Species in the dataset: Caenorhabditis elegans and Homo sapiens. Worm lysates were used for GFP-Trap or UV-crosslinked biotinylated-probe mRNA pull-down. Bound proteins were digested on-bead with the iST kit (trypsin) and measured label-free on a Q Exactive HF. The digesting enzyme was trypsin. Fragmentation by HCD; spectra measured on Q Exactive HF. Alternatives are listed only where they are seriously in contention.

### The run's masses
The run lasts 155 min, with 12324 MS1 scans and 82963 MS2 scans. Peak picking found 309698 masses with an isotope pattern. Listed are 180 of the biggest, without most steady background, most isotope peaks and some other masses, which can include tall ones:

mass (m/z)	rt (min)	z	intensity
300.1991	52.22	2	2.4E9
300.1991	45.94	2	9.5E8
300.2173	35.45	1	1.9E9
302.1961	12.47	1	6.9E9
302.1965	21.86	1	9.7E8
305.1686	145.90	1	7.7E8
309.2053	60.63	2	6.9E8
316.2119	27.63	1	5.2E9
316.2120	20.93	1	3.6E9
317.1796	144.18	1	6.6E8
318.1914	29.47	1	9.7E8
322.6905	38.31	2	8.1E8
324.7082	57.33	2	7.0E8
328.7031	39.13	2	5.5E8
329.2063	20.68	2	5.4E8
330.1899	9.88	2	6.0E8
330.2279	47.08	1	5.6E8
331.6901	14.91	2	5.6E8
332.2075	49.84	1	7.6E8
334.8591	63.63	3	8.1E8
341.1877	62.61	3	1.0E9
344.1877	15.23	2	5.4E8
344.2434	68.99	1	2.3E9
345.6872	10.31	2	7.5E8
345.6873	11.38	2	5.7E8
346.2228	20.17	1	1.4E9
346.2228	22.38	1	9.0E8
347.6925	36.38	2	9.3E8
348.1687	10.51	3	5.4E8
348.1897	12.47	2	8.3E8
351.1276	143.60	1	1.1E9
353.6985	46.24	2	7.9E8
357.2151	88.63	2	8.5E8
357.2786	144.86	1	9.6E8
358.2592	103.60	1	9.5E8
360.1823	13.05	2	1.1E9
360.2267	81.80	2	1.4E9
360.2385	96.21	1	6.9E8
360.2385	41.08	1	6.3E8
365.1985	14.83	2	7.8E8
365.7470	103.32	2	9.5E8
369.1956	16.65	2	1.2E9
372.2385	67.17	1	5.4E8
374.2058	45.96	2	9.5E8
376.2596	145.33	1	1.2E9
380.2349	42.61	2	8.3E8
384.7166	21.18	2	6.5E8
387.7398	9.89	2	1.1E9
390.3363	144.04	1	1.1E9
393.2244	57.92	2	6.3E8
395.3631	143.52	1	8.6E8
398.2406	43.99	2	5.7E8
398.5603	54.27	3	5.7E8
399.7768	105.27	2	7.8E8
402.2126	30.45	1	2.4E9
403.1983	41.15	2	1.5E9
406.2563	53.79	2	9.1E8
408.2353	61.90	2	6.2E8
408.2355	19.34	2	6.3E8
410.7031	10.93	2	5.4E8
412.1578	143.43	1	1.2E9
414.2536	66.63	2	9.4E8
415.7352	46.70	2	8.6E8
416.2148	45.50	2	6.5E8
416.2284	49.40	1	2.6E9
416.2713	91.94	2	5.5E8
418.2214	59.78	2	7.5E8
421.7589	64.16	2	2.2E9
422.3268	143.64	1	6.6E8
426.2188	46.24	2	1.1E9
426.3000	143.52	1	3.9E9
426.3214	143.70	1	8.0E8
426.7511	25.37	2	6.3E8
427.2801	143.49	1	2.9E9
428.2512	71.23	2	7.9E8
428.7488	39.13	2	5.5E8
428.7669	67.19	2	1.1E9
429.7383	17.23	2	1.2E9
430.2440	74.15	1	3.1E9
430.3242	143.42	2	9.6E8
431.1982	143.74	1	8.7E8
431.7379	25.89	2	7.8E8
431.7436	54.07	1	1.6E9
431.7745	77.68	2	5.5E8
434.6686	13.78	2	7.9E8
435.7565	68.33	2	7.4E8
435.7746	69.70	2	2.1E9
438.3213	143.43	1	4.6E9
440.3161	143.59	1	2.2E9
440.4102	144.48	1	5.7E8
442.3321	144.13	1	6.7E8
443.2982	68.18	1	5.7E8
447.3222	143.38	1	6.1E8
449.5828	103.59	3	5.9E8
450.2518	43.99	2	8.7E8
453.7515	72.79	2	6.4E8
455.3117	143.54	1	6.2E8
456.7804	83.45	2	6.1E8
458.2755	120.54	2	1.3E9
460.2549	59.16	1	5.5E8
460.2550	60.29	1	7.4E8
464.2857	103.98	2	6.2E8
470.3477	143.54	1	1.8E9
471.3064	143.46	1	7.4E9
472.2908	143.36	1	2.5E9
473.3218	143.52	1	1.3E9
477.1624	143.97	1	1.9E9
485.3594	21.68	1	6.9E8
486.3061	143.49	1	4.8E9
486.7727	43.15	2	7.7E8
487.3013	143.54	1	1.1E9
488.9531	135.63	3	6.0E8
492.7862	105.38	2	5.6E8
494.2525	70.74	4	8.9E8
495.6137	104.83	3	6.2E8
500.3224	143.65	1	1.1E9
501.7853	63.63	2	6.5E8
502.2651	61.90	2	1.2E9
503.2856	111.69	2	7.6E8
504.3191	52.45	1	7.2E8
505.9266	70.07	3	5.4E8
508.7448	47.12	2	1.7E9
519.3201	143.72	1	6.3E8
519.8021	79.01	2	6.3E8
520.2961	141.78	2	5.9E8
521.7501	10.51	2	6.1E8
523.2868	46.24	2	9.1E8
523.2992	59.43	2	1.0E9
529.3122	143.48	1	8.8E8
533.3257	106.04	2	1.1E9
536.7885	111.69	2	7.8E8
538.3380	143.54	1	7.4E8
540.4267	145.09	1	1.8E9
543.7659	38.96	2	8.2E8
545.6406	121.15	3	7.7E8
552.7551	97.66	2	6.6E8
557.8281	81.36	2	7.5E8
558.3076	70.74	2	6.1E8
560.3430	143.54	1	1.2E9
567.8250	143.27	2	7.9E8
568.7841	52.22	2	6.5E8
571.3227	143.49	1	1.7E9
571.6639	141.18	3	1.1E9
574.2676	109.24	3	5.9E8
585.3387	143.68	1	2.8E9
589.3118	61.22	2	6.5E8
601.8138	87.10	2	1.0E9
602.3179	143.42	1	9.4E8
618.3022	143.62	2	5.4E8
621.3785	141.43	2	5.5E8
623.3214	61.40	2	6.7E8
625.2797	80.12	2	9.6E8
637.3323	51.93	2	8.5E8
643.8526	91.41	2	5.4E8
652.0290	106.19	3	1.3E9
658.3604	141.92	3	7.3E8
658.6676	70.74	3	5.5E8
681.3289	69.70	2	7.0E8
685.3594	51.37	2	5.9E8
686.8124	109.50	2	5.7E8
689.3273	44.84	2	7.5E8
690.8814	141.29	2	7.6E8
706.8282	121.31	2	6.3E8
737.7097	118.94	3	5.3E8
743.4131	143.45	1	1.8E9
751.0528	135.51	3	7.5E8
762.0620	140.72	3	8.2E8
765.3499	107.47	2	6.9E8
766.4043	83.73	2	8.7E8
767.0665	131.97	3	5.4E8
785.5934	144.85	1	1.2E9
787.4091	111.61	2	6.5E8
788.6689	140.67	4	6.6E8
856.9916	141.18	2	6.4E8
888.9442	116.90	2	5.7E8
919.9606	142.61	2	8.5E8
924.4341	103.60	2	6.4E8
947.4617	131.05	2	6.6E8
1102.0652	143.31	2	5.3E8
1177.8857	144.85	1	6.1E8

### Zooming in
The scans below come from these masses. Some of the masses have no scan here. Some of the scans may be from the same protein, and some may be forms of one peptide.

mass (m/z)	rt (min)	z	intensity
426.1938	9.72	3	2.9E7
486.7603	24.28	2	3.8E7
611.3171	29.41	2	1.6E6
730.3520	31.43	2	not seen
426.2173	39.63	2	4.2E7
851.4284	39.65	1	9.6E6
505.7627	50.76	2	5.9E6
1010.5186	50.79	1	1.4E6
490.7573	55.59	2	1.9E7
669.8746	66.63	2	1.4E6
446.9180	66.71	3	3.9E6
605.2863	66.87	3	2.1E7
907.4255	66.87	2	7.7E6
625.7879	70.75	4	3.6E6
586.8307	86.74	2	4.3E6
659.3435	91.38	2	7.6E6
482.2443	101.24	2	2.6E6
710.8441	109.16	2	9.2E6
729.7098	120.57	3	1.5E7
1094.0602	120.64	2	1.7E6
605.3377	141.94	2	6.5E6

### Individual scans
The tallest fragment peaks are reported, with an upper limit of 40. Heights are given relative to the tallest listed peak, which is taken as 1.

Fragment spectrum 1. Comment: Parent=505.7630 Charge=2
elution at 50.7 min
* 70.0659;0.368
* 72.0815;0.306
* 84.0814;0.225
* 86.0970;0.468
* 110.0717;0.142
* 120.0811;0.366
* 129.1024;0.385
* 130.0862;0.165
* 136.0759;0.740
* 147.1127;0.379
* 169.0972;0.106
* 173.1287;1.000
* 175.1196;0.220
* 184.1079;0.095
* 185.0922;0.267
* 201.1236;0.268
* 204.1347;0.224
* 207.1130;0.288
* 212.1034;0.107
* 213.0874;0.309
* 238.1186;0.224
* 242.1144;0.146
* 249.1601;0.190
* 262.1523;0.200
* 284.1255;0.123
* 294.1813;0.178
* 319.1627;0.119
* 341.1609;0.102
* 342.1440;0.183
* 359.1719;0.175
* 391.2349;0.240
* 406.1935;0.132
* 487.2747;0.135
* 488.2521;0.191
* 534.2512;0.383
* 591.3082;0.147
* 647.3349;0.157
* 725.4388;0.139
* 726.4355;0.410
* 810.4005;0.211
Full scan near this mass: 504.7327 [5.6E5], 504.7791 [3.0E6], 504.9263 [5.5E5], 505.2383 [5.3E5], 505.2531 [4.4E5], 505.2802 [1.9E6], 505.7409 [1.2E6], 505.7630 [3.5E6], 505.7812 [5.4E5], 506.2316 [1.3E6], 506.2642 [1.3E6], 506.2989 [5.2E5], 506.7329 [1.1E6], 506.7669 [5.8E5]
Candidate: SIYLGASDGK (confidence 99%)
Source protein: Ribosomal L1 domain-containing protein (CELE_F53F4.11, Q20720)
Explained peaks:
mz,ion
173.13,a2
136.08,immonium Y
86.10,immonium L/I
129.10,y1-H2O
534.25,y6
147.11,y1
201.12,b2
84.08,immonium K-NH3
204.13,y2
810.40,y8
130.09,y1-NH3
647.33,y7
406.19,y4
319.16,y3

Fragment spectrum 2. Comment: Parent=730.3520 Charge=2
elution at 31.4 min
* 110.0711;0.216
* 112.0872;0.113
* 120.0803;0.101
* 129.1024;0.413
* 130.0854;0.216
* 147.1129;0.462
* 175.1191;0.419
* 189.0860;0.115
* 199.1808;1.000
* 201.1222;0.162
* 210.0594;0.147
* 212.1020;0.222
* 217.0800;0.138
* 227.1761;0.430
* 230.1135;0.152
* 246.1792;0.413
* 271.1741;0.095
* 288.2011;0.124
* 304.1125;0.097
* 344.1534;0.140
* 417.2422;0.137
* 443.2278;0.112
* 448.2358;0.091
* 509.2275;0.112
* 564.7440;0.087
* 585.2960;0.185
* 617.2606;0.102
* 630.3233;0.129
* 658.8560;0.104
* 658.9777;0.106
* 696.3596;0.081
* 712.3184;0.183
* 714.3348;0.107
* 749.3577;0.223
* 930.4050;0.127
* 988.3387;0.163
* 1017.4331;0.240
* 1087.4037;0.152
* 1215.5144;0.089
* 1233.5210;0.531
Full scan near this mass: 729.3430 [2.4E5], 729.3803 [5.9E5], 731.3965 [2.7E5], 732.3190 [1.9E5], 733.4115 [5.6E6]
Candidate: ILSESTDEHSDVK (confidence 99%)
Source protein: Chorein N-terminal domain-containing protein (C44H4.4, G5EE16)
Explained peaks:
mz,ion
199.18,a2
1233.52,y11
147.11,y1
227.18,b2
246.18,y2
129.10,y1-H2O
1017.43,y9
110.07,immonium H
130.09,y1-NH3
585.30,y5
201.12,int LS
217.08,int SE
930.41,y8
189.09,int ST
509.23,y9^2+
714.33,y6
617.26,y11^2+
304.11,int SES
448.24,y4
1215.51,y11-H2O
564.74,y10-H2O^2+

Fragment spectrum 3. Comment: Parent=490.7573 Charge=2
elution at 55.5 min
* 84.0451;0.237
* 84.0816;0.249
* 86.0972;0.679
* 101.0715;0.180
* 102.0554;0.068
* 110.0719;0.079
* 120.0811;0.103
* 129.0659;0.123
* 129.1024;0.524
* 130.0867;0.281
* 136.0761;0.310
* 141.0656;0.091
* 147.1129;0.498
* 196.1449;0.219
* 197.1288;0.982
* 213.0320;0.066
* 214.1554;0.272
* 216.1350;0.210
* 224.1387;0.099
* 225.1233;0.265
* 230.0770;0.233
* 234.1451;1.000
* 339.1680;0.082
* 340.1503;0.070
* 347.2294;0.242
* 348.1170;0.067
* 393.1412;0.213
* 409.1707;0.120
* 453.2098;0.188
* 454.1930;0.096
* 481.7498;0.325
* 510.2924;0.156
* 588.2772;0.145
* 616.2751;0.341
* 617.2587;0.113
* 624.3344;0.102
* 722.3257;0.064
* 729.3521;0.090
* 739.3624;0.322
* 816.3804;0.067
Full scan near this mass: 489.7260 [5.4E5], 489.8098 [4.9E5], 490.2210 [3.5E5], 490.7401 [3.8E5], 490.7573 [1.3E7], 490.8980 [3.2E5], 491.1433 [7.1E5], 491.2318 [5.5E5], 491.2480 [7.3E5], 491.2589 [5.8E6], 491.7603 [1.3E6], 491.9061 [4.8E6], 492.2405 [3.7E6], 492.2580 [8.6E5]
Candidate: QLDNYLSK (confidence 99%)
Source protein: Probable sodium/potassium-transporting ATPase subunit beta-3 (nkb-3, Q9XUY5)
Explained peaks:
mz,ion
234.15,y2
86.10,immonium L/I
129.10,y1-H2O
147.11,y1
616.28,b5-H2O
481.75,parent-H2O^2+
739.36,y6
136.08,immonium Y
130.09,y1-NH3
214.16,a2
225.12,b2-NH3
84.08,immonium K-NH3
347.23,y3
84.05,immonium Q-NH3
230.08,int DN
393.14,int DNY
216.14,y2-H2O
453.21,b4-H2O
101.07,a1
510.29,y4
617.26,b5-NH3
624.33,y5
224.14,b2-H2O
454.19,b4-NH3
729.35,b6-H2O
339.17,b3-H2O
340.15,b3-NH3

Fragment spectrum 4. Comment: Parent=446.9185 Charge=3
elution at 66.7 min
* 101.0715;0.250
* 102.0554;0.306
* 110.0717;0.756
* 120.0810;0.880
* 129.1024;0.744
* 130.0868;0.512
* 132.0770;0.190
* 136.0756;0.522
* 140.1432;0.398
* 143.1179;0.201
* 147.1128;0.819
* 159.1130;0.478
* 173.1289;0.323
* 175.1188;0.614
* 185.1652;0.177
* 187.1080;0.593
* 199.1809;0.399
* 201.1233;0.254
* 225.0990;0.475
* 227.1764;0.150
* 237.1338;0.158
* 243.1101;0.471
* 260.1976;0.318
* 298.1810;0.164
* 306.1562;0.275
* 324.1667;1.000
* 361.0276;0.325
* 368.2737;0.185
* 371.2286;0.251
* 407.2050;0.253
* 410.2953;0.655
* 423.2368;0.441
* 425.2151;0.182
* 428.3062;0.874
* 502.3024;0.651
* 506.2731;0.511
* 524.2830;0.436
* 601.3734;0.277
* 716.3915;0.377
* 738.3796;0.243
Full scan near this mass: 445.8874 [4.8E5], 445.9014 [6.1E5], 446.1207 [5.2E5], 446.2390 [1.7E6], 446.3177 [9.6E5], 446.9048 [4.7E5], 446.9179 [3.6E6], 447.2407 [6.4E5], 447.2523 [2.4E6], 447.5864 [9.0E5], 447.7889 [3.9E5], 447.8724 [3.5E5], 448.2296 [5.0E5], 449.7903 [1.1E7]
Candidate: VSHVTVDVNQLK (confidence 99%)
Source protein: Chorein N-terminal domain-containing protein (C44H4.4, G5EE16)
Explained peaks:
mz,ion
324.17,b3
147.11,y1
110.07,immonium H
129.10,y1-H2O
502.30,y4
187.11,b2
130.09,y1-NH3
506.27,b5-H2O
159.11,a2
225.10,int SH
243.11,int NQ
423.24,b4
524.28,b5
716.39,y6
173.13,int VT-CO
260.20,y2
601.37,y5
306.16,b3-H2O
201.12,int VT
371.23,y3-NH3
101.07,immonium Q
738.38,b7
425.22,int SHVT
237.13,int HV

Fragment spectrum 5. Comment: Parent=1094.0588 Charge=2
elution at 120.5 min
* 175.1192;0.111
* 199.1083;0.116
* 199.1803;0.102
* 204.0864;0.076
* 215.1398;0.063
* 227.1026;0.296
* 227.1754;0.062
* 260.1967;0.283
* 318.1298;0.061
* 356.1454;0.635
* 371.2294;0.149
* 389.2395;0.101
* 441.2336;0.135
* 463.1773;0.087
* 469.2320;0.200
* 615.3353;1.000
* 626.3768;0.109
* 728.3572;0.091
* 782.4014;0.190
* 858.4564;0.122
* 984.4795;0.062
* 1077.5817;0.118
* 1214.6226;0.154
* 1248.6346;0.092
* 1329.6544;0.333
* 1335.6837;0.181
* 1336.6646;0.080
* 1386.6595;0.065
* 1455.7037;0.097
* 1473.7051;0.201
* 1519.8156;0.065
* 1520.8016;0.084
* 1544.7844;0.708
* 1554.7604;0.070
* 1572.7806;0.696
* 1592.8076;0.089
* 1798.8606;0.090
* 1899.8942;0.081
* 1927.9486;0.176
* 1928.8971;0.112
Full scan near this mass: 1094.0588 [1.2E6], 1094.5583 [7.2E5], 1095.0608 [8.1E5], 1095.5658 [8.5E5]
Candidate: LIGWRPVNYDDGSVPEEIK (confidence 99%)
Source protein: Probable sodium/potassium-transporting ATPase subunit beta-3 (nkb-3, Q9XUY5)
Explained peaks:
mz,ion
615.34,y5
1544.78,a14
1572.78,b14
356.15,int PEE
1329.65,b11
227.10,int PE
260.20,y2
1473.71,b13
469.23,int PEEI
1214.62,b10
371.23,y3-H2O
858.46,y8
199.11,int PE-CO
626.38,b5
199.18,a2
389.24,y3
1455.70,b13-H2O
728.36,b13-H2O^2+
1798.86,b16
1554.76,b14-H2O
227.18,b2

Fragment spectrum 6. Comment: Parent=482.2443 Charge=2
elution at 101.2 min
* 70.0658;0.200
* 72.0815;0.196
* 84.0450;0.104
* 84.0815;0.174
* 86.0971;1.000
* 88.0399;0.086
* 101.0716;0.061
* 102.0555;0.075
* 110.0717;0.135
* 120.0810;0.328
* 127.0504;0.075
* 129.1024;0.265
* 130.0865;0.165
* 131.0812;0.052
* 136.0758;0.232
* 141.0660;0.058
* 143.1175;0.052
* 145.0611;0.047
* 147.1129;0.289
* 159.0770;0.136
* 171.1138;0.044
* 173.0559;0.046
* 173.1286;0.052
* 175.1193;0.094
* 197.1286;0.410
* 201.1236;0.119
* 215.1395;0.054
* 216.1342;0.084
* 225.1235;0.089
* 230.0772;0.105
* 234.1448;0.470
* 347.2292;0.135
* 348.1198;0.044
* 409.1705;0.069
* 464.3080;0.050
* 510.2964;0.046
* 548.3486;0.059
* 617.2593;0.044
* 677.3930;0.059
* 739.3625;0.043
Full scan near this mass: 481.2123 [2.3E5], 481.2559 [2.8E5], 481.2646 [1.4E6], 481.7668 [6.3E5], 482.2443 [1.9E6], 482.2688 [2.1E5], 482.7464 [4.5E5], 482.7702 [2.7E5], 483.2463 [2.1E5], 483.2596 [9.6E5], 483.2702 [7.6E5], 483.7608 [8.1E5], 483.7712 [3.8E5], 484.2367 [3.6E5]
Against scan 3, the neutral mass is about 17.03 Da lighter. Shared peaks include that scan's y1, y2, y3, y4 and y6.
Candidate: (-17.03)-QLDNYLSK (confidence 99%)
Source protein: Probable sodium/potassium-transporting ATPase subunit beta-3 (nkb-3, Q9XUY5)
Explained peaks:
mz,ion
86.10,immonium L/I
234.14,y2
197.13,a2
147.11,y1
129.10,y1-H2O
136.08,immonium Y
84.08,immonium K-NH3
130.09,y1-NH3
347.23,y3
201.12,int LS
230.08,int DN
84.05,a1
225.12,b2
88.04,immonium D
216.13,y2-H2O
101.07,immonium Q
173.13,int LS-CO
510.30,y4
617.26,b5
739.36,y6

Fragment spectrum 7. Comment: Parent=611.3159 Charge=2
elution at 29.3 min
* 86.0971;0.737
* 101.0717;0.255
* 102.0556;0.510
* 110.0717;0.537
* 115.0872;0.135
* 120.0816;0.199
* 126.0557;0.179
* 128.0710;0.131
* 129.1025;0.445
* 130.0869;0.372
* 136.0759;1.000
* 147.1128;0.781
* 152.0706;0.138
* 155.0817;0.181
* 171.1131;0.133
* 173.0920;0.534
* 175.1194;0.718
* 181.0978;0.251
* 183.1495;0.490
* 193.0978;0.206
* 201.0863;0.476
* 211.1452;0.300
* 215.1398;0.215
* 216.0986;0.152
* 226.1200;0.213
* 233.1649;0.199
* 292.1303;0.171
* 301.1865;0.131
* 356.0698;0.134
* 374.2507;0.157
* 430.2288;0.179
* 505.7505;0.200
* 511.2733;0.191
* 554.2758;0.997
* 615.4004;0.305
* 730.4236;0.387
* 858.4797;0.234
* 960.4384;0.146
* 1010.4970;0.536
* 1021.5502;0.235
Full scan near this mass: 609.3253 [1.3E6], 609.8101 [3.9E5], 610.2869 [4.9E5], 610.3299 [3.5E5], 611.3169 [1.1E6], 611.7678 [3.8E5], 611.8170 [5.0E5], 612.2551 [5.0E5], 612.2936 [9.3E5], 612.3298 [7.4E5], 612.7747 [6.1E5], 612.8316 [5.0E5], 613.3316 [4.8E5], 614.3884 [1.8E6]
Candidate: AEYQDQLARK (confidence 99%)
Source protein: ATPase family AAA domain-containing protein 3 (atad-3, Q20748)
Explained peaks:
mz,ion
136.08,immonium Y
147.11,y1
86.10,immonium L/I
173.09,a2
102.06,immonium E
201.09,b2
129.10,y1-H2O
730.42,y6
130.09,y1-NH3
615.40,y5
101.07,immonium Q
1021.55,y8
858.48,y7
511.27,y8^2+
292.13,int YQ
374.25,y3

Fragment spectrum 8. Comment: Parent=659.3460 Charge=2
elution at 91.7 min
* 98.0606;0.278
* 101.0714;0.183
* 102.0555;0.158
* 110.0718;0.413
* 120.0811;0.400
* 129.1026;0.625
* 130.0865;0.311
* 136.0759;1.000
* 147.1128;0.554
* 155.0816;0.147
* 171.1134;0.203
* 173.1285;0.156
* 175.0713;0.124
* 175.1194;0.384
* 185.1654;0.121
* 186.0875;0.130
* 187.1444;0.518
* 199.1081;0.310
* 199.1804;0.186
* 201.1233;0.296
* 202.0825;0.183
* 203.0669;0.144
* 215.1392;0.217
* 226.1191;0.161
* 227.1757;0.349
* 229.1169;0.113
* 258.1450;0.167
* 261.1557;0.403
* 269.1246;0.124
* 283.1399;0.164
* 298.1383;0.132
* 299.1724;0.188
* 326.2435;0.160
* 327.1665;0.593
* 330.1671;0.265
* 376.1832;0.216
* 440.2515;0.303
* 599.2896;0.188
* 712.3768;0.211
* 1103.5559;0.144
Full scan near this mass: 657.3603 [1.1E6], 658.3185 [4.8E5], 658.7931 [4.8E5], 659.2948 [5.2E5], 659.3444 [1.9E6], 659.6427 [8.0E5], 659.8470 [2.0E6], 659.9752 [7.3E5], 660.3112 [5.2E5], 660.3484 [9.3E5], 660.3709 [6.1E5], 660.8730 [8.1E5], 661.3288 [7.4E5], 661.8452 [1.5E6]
Candidate: TLDYILHATDR (confidence 99%)
Source protein: Uncharacterized protein ZK1098.2 (ZK1098.2, P34601)
Explained peaks:
mz,ion
136.08,immonium Y
187.14,a2
110.07,immonium H
175.12,y1
330.17,b3
215.14,b2
712.38,y6
599.29,y5
1103.56,y9

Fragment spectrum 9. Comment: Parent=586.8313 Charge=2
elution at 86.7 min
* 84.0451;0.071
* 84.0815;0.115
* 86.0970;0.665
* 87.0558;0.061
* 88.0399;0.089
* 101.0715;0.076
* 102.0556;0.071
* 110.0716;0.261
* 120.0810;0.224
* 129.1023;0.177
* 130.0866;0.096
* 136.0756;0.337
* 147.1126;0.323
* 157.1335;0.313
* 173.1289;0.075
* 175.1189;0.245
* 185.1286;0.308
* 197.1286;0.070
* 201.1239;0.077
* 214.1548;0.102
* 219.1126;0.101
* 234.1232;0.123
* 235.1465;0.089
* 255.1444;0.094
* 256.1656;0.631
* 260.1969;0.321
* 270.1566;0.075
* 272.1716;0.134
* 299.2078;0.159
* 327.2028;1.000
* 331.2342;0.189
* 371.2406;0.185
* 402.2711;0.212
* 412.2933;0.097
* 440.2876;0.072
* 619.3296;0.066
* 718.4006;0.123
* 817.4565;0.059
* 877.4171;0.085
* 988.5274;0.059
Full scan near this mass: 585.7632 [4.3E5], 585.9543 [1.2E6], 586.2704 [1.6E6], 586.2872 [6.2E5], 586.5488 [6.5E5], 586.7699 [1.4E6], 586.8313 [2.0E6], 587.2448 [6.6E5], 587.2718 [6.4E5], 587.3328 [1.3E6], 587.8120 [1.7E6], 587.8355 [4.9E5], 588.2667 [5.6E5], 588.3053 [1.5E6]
Candidate: LAGNVVEETLK (confidence 99%)
Source protein: Chorein N-terminal domain-containing protein (C44H4.4, G5EE16)
Explained peaks:
mz,ion
86.10,immonium L/I
147.11,y1
260.20,y2
157.13,a2
185.13,b2
129.10,y1-H2O
718.40,y6
84.08,immonium K-NH3
214.15,a3
130.09,y1-NH3
84.05,immonium E-H2O
102.06,immonium E
619.33,y5
87.06,immonium N
988.53,y9

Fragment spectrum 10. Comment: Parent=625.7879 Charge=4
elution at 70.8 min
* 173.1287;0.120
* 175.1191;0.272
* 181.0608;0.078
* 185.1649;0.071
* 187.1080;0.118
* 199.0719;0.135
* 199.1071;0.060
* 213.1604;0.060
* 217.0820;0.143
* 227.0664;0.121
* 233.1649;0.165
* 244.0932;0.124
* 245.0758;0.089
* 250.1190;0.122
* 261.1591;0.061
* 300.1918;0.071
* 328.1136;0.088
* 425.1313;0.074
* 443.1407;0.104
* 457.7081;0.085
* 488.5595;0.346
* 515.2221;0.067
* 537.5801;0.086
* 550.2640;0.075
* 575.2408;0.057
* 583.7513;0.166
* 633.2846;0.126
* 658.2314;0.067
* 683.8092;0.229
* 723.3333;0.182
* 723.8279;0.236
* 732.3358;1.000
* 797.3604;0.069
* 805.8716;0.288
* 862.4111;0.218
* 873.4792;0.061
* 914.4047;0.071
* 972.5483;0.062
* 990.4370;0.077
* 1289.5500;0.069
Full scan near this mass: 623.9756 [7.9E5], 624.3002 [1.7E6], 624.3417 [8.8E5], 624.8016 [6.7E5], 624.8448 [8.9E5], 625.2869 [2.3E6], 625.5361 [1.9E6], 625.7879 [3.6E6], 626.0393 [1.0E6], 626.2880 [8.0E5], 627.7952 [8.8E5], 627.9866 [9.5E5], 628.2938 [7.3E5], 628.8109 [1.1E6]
Candidate: EDTDQSVLFPTVHDEHSDRDR picked at isotope +2 (confidence 99%)
Source protein: Ribosomal L1 domain-containing protein (CELE_F53F4.11, Q20720)
Explained peaks:
mz,ion
732.34,y12^2+
488.56,y12^3+
805.87,y13^2+
175.12,y1
723.83,y12-NH3^2+
683.81,y11^2+
862.41,y14^2+
723.33,y12-H2O^2+
583.75,y9^2+
233.16,int LF-CO
217.08,a2
633.28,y10^2+
244.09,int DQ
227.07,b2-H2O
187.11,int SV
443.14,b4-H2O
245.08,b2
328.11,b3-H2O
537.58,y13^3+
457.71,y7^2+
550.26,int PTVHD
914.40,y7
300.19,int SVL
185.16,int VL-CO
797.36,y13-NH3^2+
515.22,y8^2+
658.23,b6-H2O
261.16,int LF
213.16,int VL
199.11,int PT
575.24,y9-NH3^2+

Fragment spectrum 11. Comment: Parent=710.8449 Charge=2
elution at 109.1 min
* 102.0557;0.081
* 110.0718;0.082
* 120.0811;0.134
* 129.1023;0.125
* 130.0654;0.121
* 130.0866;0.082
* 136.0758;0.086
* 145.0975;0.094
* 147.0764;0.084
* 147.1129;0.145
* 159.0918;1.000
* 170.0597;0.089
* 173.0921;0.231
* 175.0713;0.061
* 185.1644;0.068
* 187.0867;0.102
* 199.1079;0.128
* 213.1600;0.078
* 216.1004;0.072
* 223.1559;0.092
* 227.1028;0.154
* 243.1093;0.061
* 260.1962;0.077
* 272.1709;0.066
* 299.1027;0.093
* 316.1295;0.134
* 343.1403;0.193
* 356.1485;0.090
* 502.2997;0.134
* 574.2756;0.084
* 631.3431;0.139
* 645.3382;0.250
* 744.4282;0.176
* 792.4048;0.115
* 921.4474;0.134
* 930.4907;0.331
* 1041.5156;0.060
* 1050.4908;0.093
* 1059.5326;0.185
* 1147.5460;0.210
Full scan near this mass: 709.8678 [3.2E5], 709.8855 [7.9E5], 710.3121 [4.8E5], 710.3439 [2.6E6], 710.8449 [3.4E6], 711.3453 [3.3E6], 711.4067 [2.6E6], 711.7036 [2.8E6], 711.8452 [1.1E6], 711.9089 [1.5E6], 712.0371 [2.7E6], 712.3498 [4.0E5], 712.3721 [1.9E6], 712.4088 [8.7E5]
Candidate: TATPEEFPEFPR (confidence 98%)
Source protein: Chorein N-terminal domain-containing protein (C44H4.4, G5EE16)
Explained peaks:
mz,ion
645.34,y5
173.09,b2
1147.55,y9
120.08,immonium F
921.45,y7
792.40,y6
145.10,a2
1050.49,y8
356.15,int PEE
574.28,y9^2+
102.06,immonium E
272.17,y2
Likely co-fragmented peptide: SSWEGELENQLK/2 at m/z 710.34, with y1 147.11, b2 175.07, y2 260.20, y4 502.30, y5 631.34, y6 744.43, y8 930.49, y9 1059.53

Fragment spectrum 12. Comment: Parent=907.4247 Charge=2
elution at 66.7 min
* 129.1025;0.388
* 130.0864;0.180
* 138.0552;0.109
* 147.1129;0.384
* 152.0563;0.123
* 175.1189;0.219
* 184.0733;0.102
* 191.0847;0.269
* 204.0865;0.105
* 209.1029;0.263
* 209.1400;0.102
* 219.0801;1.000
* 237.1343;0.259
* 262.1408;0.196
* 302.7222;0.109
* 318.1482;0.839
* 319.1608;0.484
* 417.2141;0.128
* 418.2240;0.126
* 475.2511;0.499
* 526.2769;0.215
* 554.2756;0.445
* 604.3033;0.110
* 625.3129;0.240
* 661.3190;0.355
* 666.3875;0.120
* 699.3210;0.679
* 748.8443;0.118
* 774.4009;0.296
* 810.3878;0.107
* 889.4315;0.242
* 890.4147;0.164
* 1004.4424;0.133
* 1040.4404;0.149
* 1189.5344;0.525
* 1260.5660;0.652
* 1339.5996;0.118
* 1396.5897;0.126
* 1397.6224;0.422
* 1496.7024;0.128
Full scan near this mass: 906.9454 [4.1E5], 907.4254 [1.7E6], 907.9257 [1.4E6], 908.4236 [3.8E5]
Candidate: SMVVHAGQDDLGEGVGDK (confidence 99%)
Source protein: Superoxide dismutase [Cu-Zn] (sod-1, P34697)
Explained peaks:
mz,ion
219.08,b2
318.15,b3
699.32,y14^2+
1260.57,y13
1189.53,y12
475.25,y5
319.16,y3
554.28,b5
1397.62,y14
129.10,y1-H2O
147.11,y1
661.32,y7
774.40,y8
191.08,a2
209.10,int HA
237.13,int VH
889.43,y9
625.31,b6
526.28,a5
262.14,y2
130.09,y1-NH3
1040.44,b10
1004.44,y10
1496.70,y15
417.21,b4
418.22,y4
1396.59,b14
1339.60,b13
748.84,y15^2+
604.30,y6
810.39,b8
209.14,int VH-CO

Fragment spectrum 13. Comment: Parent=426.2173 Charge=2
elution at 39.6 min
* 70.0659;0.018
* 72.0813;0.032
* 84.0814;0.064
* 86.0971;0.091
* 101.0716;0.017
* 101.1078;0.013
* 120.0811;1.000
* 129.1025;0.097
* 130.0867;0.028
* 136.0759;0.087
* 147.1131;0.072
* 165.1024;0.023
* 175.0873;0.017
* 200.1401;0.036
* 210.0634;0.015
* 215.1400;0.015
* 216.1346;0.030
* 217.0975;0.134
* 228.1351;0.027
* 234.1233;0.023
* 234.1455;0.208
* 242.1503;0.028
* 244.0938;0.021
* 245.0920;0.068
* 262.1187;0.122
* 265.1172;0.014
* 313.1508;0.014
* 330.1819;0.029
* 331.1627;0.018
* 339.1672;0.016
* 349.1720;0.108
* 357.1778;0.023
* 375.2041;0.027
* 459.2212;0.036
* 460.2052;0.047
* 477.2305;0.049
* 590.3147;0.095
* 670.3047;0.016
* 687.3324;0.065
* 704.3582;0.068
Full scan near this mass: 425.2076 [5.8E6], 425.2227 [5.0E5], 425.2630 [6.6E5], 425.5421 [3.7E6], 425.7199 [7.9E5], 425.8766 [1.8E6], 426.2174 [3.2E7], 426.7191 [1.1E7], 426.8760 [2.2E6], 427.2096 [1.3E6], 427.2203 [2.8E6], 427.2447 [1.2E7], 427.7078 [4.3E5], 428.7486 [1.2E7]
Candidate: FNLQDSK (confidence 99%)
Source protein: Probable sodium/potassium-transporting ATPase subunit beta-3 (nkb-3, Q9XUY5)
Explained peaks:
mz,ion
120.08,immonium F
234.15,y2
262.12,b2
349.17,y3
129.10,y1-H2O
590.31,y5
86.10,immonium L/I
147.11,y1
704.36,y6
245.09,b2-NH3
687.33,y6-NH3
84.08,immonium K-NH3
477.23,y4
460.21,y4-NH3
200.14,int NL-CO
459.22,y4-H2O
216.13,y2-H2O
130.09,y1-NH3
242.15,int LQ
375.20,b3
228.14,int NL
234.12,a2
357.18,int LQD
244.09,int QD
331.16,y3-H2O
101.07,immonium Q
101.11,immonium K

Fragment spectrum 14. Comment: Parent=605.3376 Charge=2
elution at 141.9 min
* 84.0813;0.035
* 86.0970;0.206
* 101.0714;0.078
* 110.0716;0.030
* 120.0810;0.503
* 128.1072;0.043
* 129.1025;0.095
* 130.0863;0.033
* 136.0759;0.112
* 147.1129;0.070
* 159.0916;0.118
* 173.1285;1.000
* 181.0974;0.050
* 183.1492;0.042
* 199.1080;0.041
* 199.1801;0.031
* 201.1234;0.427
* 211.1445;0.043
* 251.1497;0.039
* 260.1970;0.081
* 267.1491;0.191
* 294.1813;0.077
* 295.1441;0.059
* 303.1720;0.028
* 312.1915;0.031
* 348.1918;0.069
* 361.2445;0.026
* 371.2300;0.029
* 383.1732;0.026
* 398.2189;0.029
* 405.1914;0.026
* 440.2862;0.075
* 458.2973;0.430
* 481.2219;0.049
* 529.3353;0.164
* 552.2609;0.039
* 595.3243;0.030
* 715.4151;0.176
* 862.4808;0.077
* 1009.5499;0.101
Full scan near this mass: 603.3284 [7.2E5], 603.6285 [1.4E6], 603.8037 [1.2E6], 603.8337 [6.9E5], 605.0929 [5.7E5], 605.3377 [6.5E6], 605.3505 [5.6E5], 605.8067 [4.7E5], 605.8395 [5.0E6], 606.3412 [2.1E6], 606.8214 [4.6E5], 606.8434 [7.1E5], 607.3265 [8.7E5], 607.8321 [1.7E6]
Candidate: TVFFWAPTIK (confidence 99%)
Source protein: Probable mitochondrial pyruvate carrier 2 (mpc-2, O01578)
Explained peaks:
mz,ion
173.13,a2
120.08,immonium F
458.30,y4
201.12,b2
86.10,immonium L/I
267.15,int FF-CO
715.42,y6
529.34,y5
159.09,immonium W
1009.55,y8
129.10,y1-H2O
260.20,y2
862.48,y7
294.18,int PTI-H2O
440.29,y4-H2O
147.11,y1
348.19,b3
295.14,int FF
181.10,int PT-H2O
481.22,int FFW
199.11,int PT
552.26,int FFWA
84.08,immonium K-NH3
130.09,y1-NH3
312.19,int PTI
405.19,int FWA
361.24,y3

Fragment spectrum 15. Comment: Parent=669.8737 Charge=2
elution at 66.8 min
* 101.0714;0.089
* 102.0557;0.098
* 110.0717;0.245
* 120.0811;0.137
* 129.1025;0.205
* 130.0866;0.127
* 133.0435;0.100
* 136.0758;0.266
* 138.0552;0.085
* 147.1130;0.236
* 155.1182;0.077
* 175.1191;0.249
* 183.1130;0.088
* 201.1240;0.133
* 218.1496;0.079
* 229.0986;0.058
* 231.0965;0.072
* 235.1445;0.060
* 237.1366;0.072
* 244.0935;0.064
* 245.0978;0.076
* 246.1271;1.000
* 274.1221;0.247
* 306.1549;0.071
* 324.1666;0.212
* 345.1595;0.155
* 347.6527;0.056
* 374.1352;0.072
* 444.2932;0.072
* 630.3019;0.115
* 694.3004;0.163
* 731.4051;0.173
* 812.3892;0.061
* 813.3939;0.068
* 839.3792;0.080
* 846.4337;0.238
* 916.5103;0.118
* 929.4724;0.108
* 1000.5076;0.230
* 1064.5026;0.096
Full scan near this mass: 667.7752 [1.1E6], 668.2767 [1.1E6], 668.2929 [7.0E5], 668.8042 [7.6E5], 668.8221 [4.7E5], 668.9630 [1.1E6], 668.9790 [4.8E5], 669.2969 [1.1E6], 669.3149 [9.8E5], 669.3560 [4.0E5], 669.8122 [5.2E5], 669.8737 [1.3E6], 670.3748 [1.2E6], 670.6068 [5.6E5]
Candidate: VSHVTVDVNQLK (confidence 90%)
Source protein: Chorein N-terminal domain-containing protein (C44H4.4, G5EE16)
Explained peaks:
mz,ion
110.07,immonium H
147.11,y1
324.17,b3
129.10,y1-H2O
130.09,y1-NH3
916.51,y8
101.07,immonium Q
306.15,b3-H2O
Likely co-fragmented peptide: C(+57.02)IAM(+15.99)DGTEGLVR/2 at m/z 669.31, with y1 175.12, b2 274.12, b3 345.16, y4 444.29, y7 731.41, y8 846.43, y10 1064.50

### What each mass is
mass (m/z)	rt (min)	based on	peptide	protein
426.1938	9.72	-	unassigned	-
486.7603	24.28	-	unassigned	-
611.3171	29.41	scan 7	AEYQDQLARK	atad-3
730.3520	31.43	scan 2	ILSESTDEHSDVK	C44H4.4
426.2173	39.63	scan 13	FNLQDSK	nkb-3
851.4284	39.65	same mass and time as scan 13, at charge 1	FNLQDSK	nkb-3
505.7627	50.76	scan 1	SIYLGASDGK	Ribosomal L1 domain-containing protein (Q20720)
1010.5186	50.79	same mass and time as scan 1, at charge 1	SIYLGASDGK	Ribosomal L1 domain-containing protein (Q20720)
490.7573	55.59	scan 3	QLDNYLSK	nkb-3
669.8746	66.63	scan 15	VSHVTVDVNQLK	C44H4.4
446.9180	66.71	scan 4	VSHVTVDVNQLK	C44H4.4
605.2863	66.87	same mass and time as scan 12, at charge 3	SMVVHAGQDDLGEGVGDK	sod-1
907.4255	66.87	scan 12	SMVVHAGQDDLGEGVGDK	sod-1
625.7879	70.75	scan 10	EDTDQSVLFPTVHDEHSDRDR picked at isotope +2	Ribosomal L1 domain-containing protein (Q20720)
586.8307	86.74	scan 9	LAGNVVEETLK	C44H4.4
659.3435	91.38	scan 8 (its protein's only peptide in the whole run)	TLDYILHATDR	ZK1098.2 (rests on one peptide)
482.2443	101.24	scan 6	(-17.03)-QLDNYLSK	nkb-3
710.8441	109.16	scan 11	TATPEEFPEFPR	C44H4.4
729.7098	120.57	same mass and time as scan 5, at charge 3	LIGWRPVNYDDGSVPEEIK	nkb-3
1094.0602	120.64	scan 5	LIGWRPVNYDDGSVPEEIK	nkb-3
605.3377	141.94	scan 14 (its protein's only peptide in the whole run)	TVFFWAPTIK	mpc-2 (rests on one peptide)

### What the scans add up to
- Scans 1 and 10: 2 peptides of Ribosomal L1 domain-containing protein (CELE_F53F4.11, Q20720). These scans cover residues 401-410 and 467-487 of its 543 residues.
- Scans 2, 4, 9, 11 and 15: 4 peptides of Chorein N-terminal domain-containing protein (C44H4.4, G5EE16). These scans cover residues 582-594, 771-782, 858-868 and 924-935 of its 996 residues.
- Scans 3, 5, 6 and 13: 3 peptides of Probable sodium/potassium-transporting ATPase subunit beta-3 (nkb-3, Q9XUY5). These scans cover residues 112-118, 126-133 and 195-213 of its 317 residues.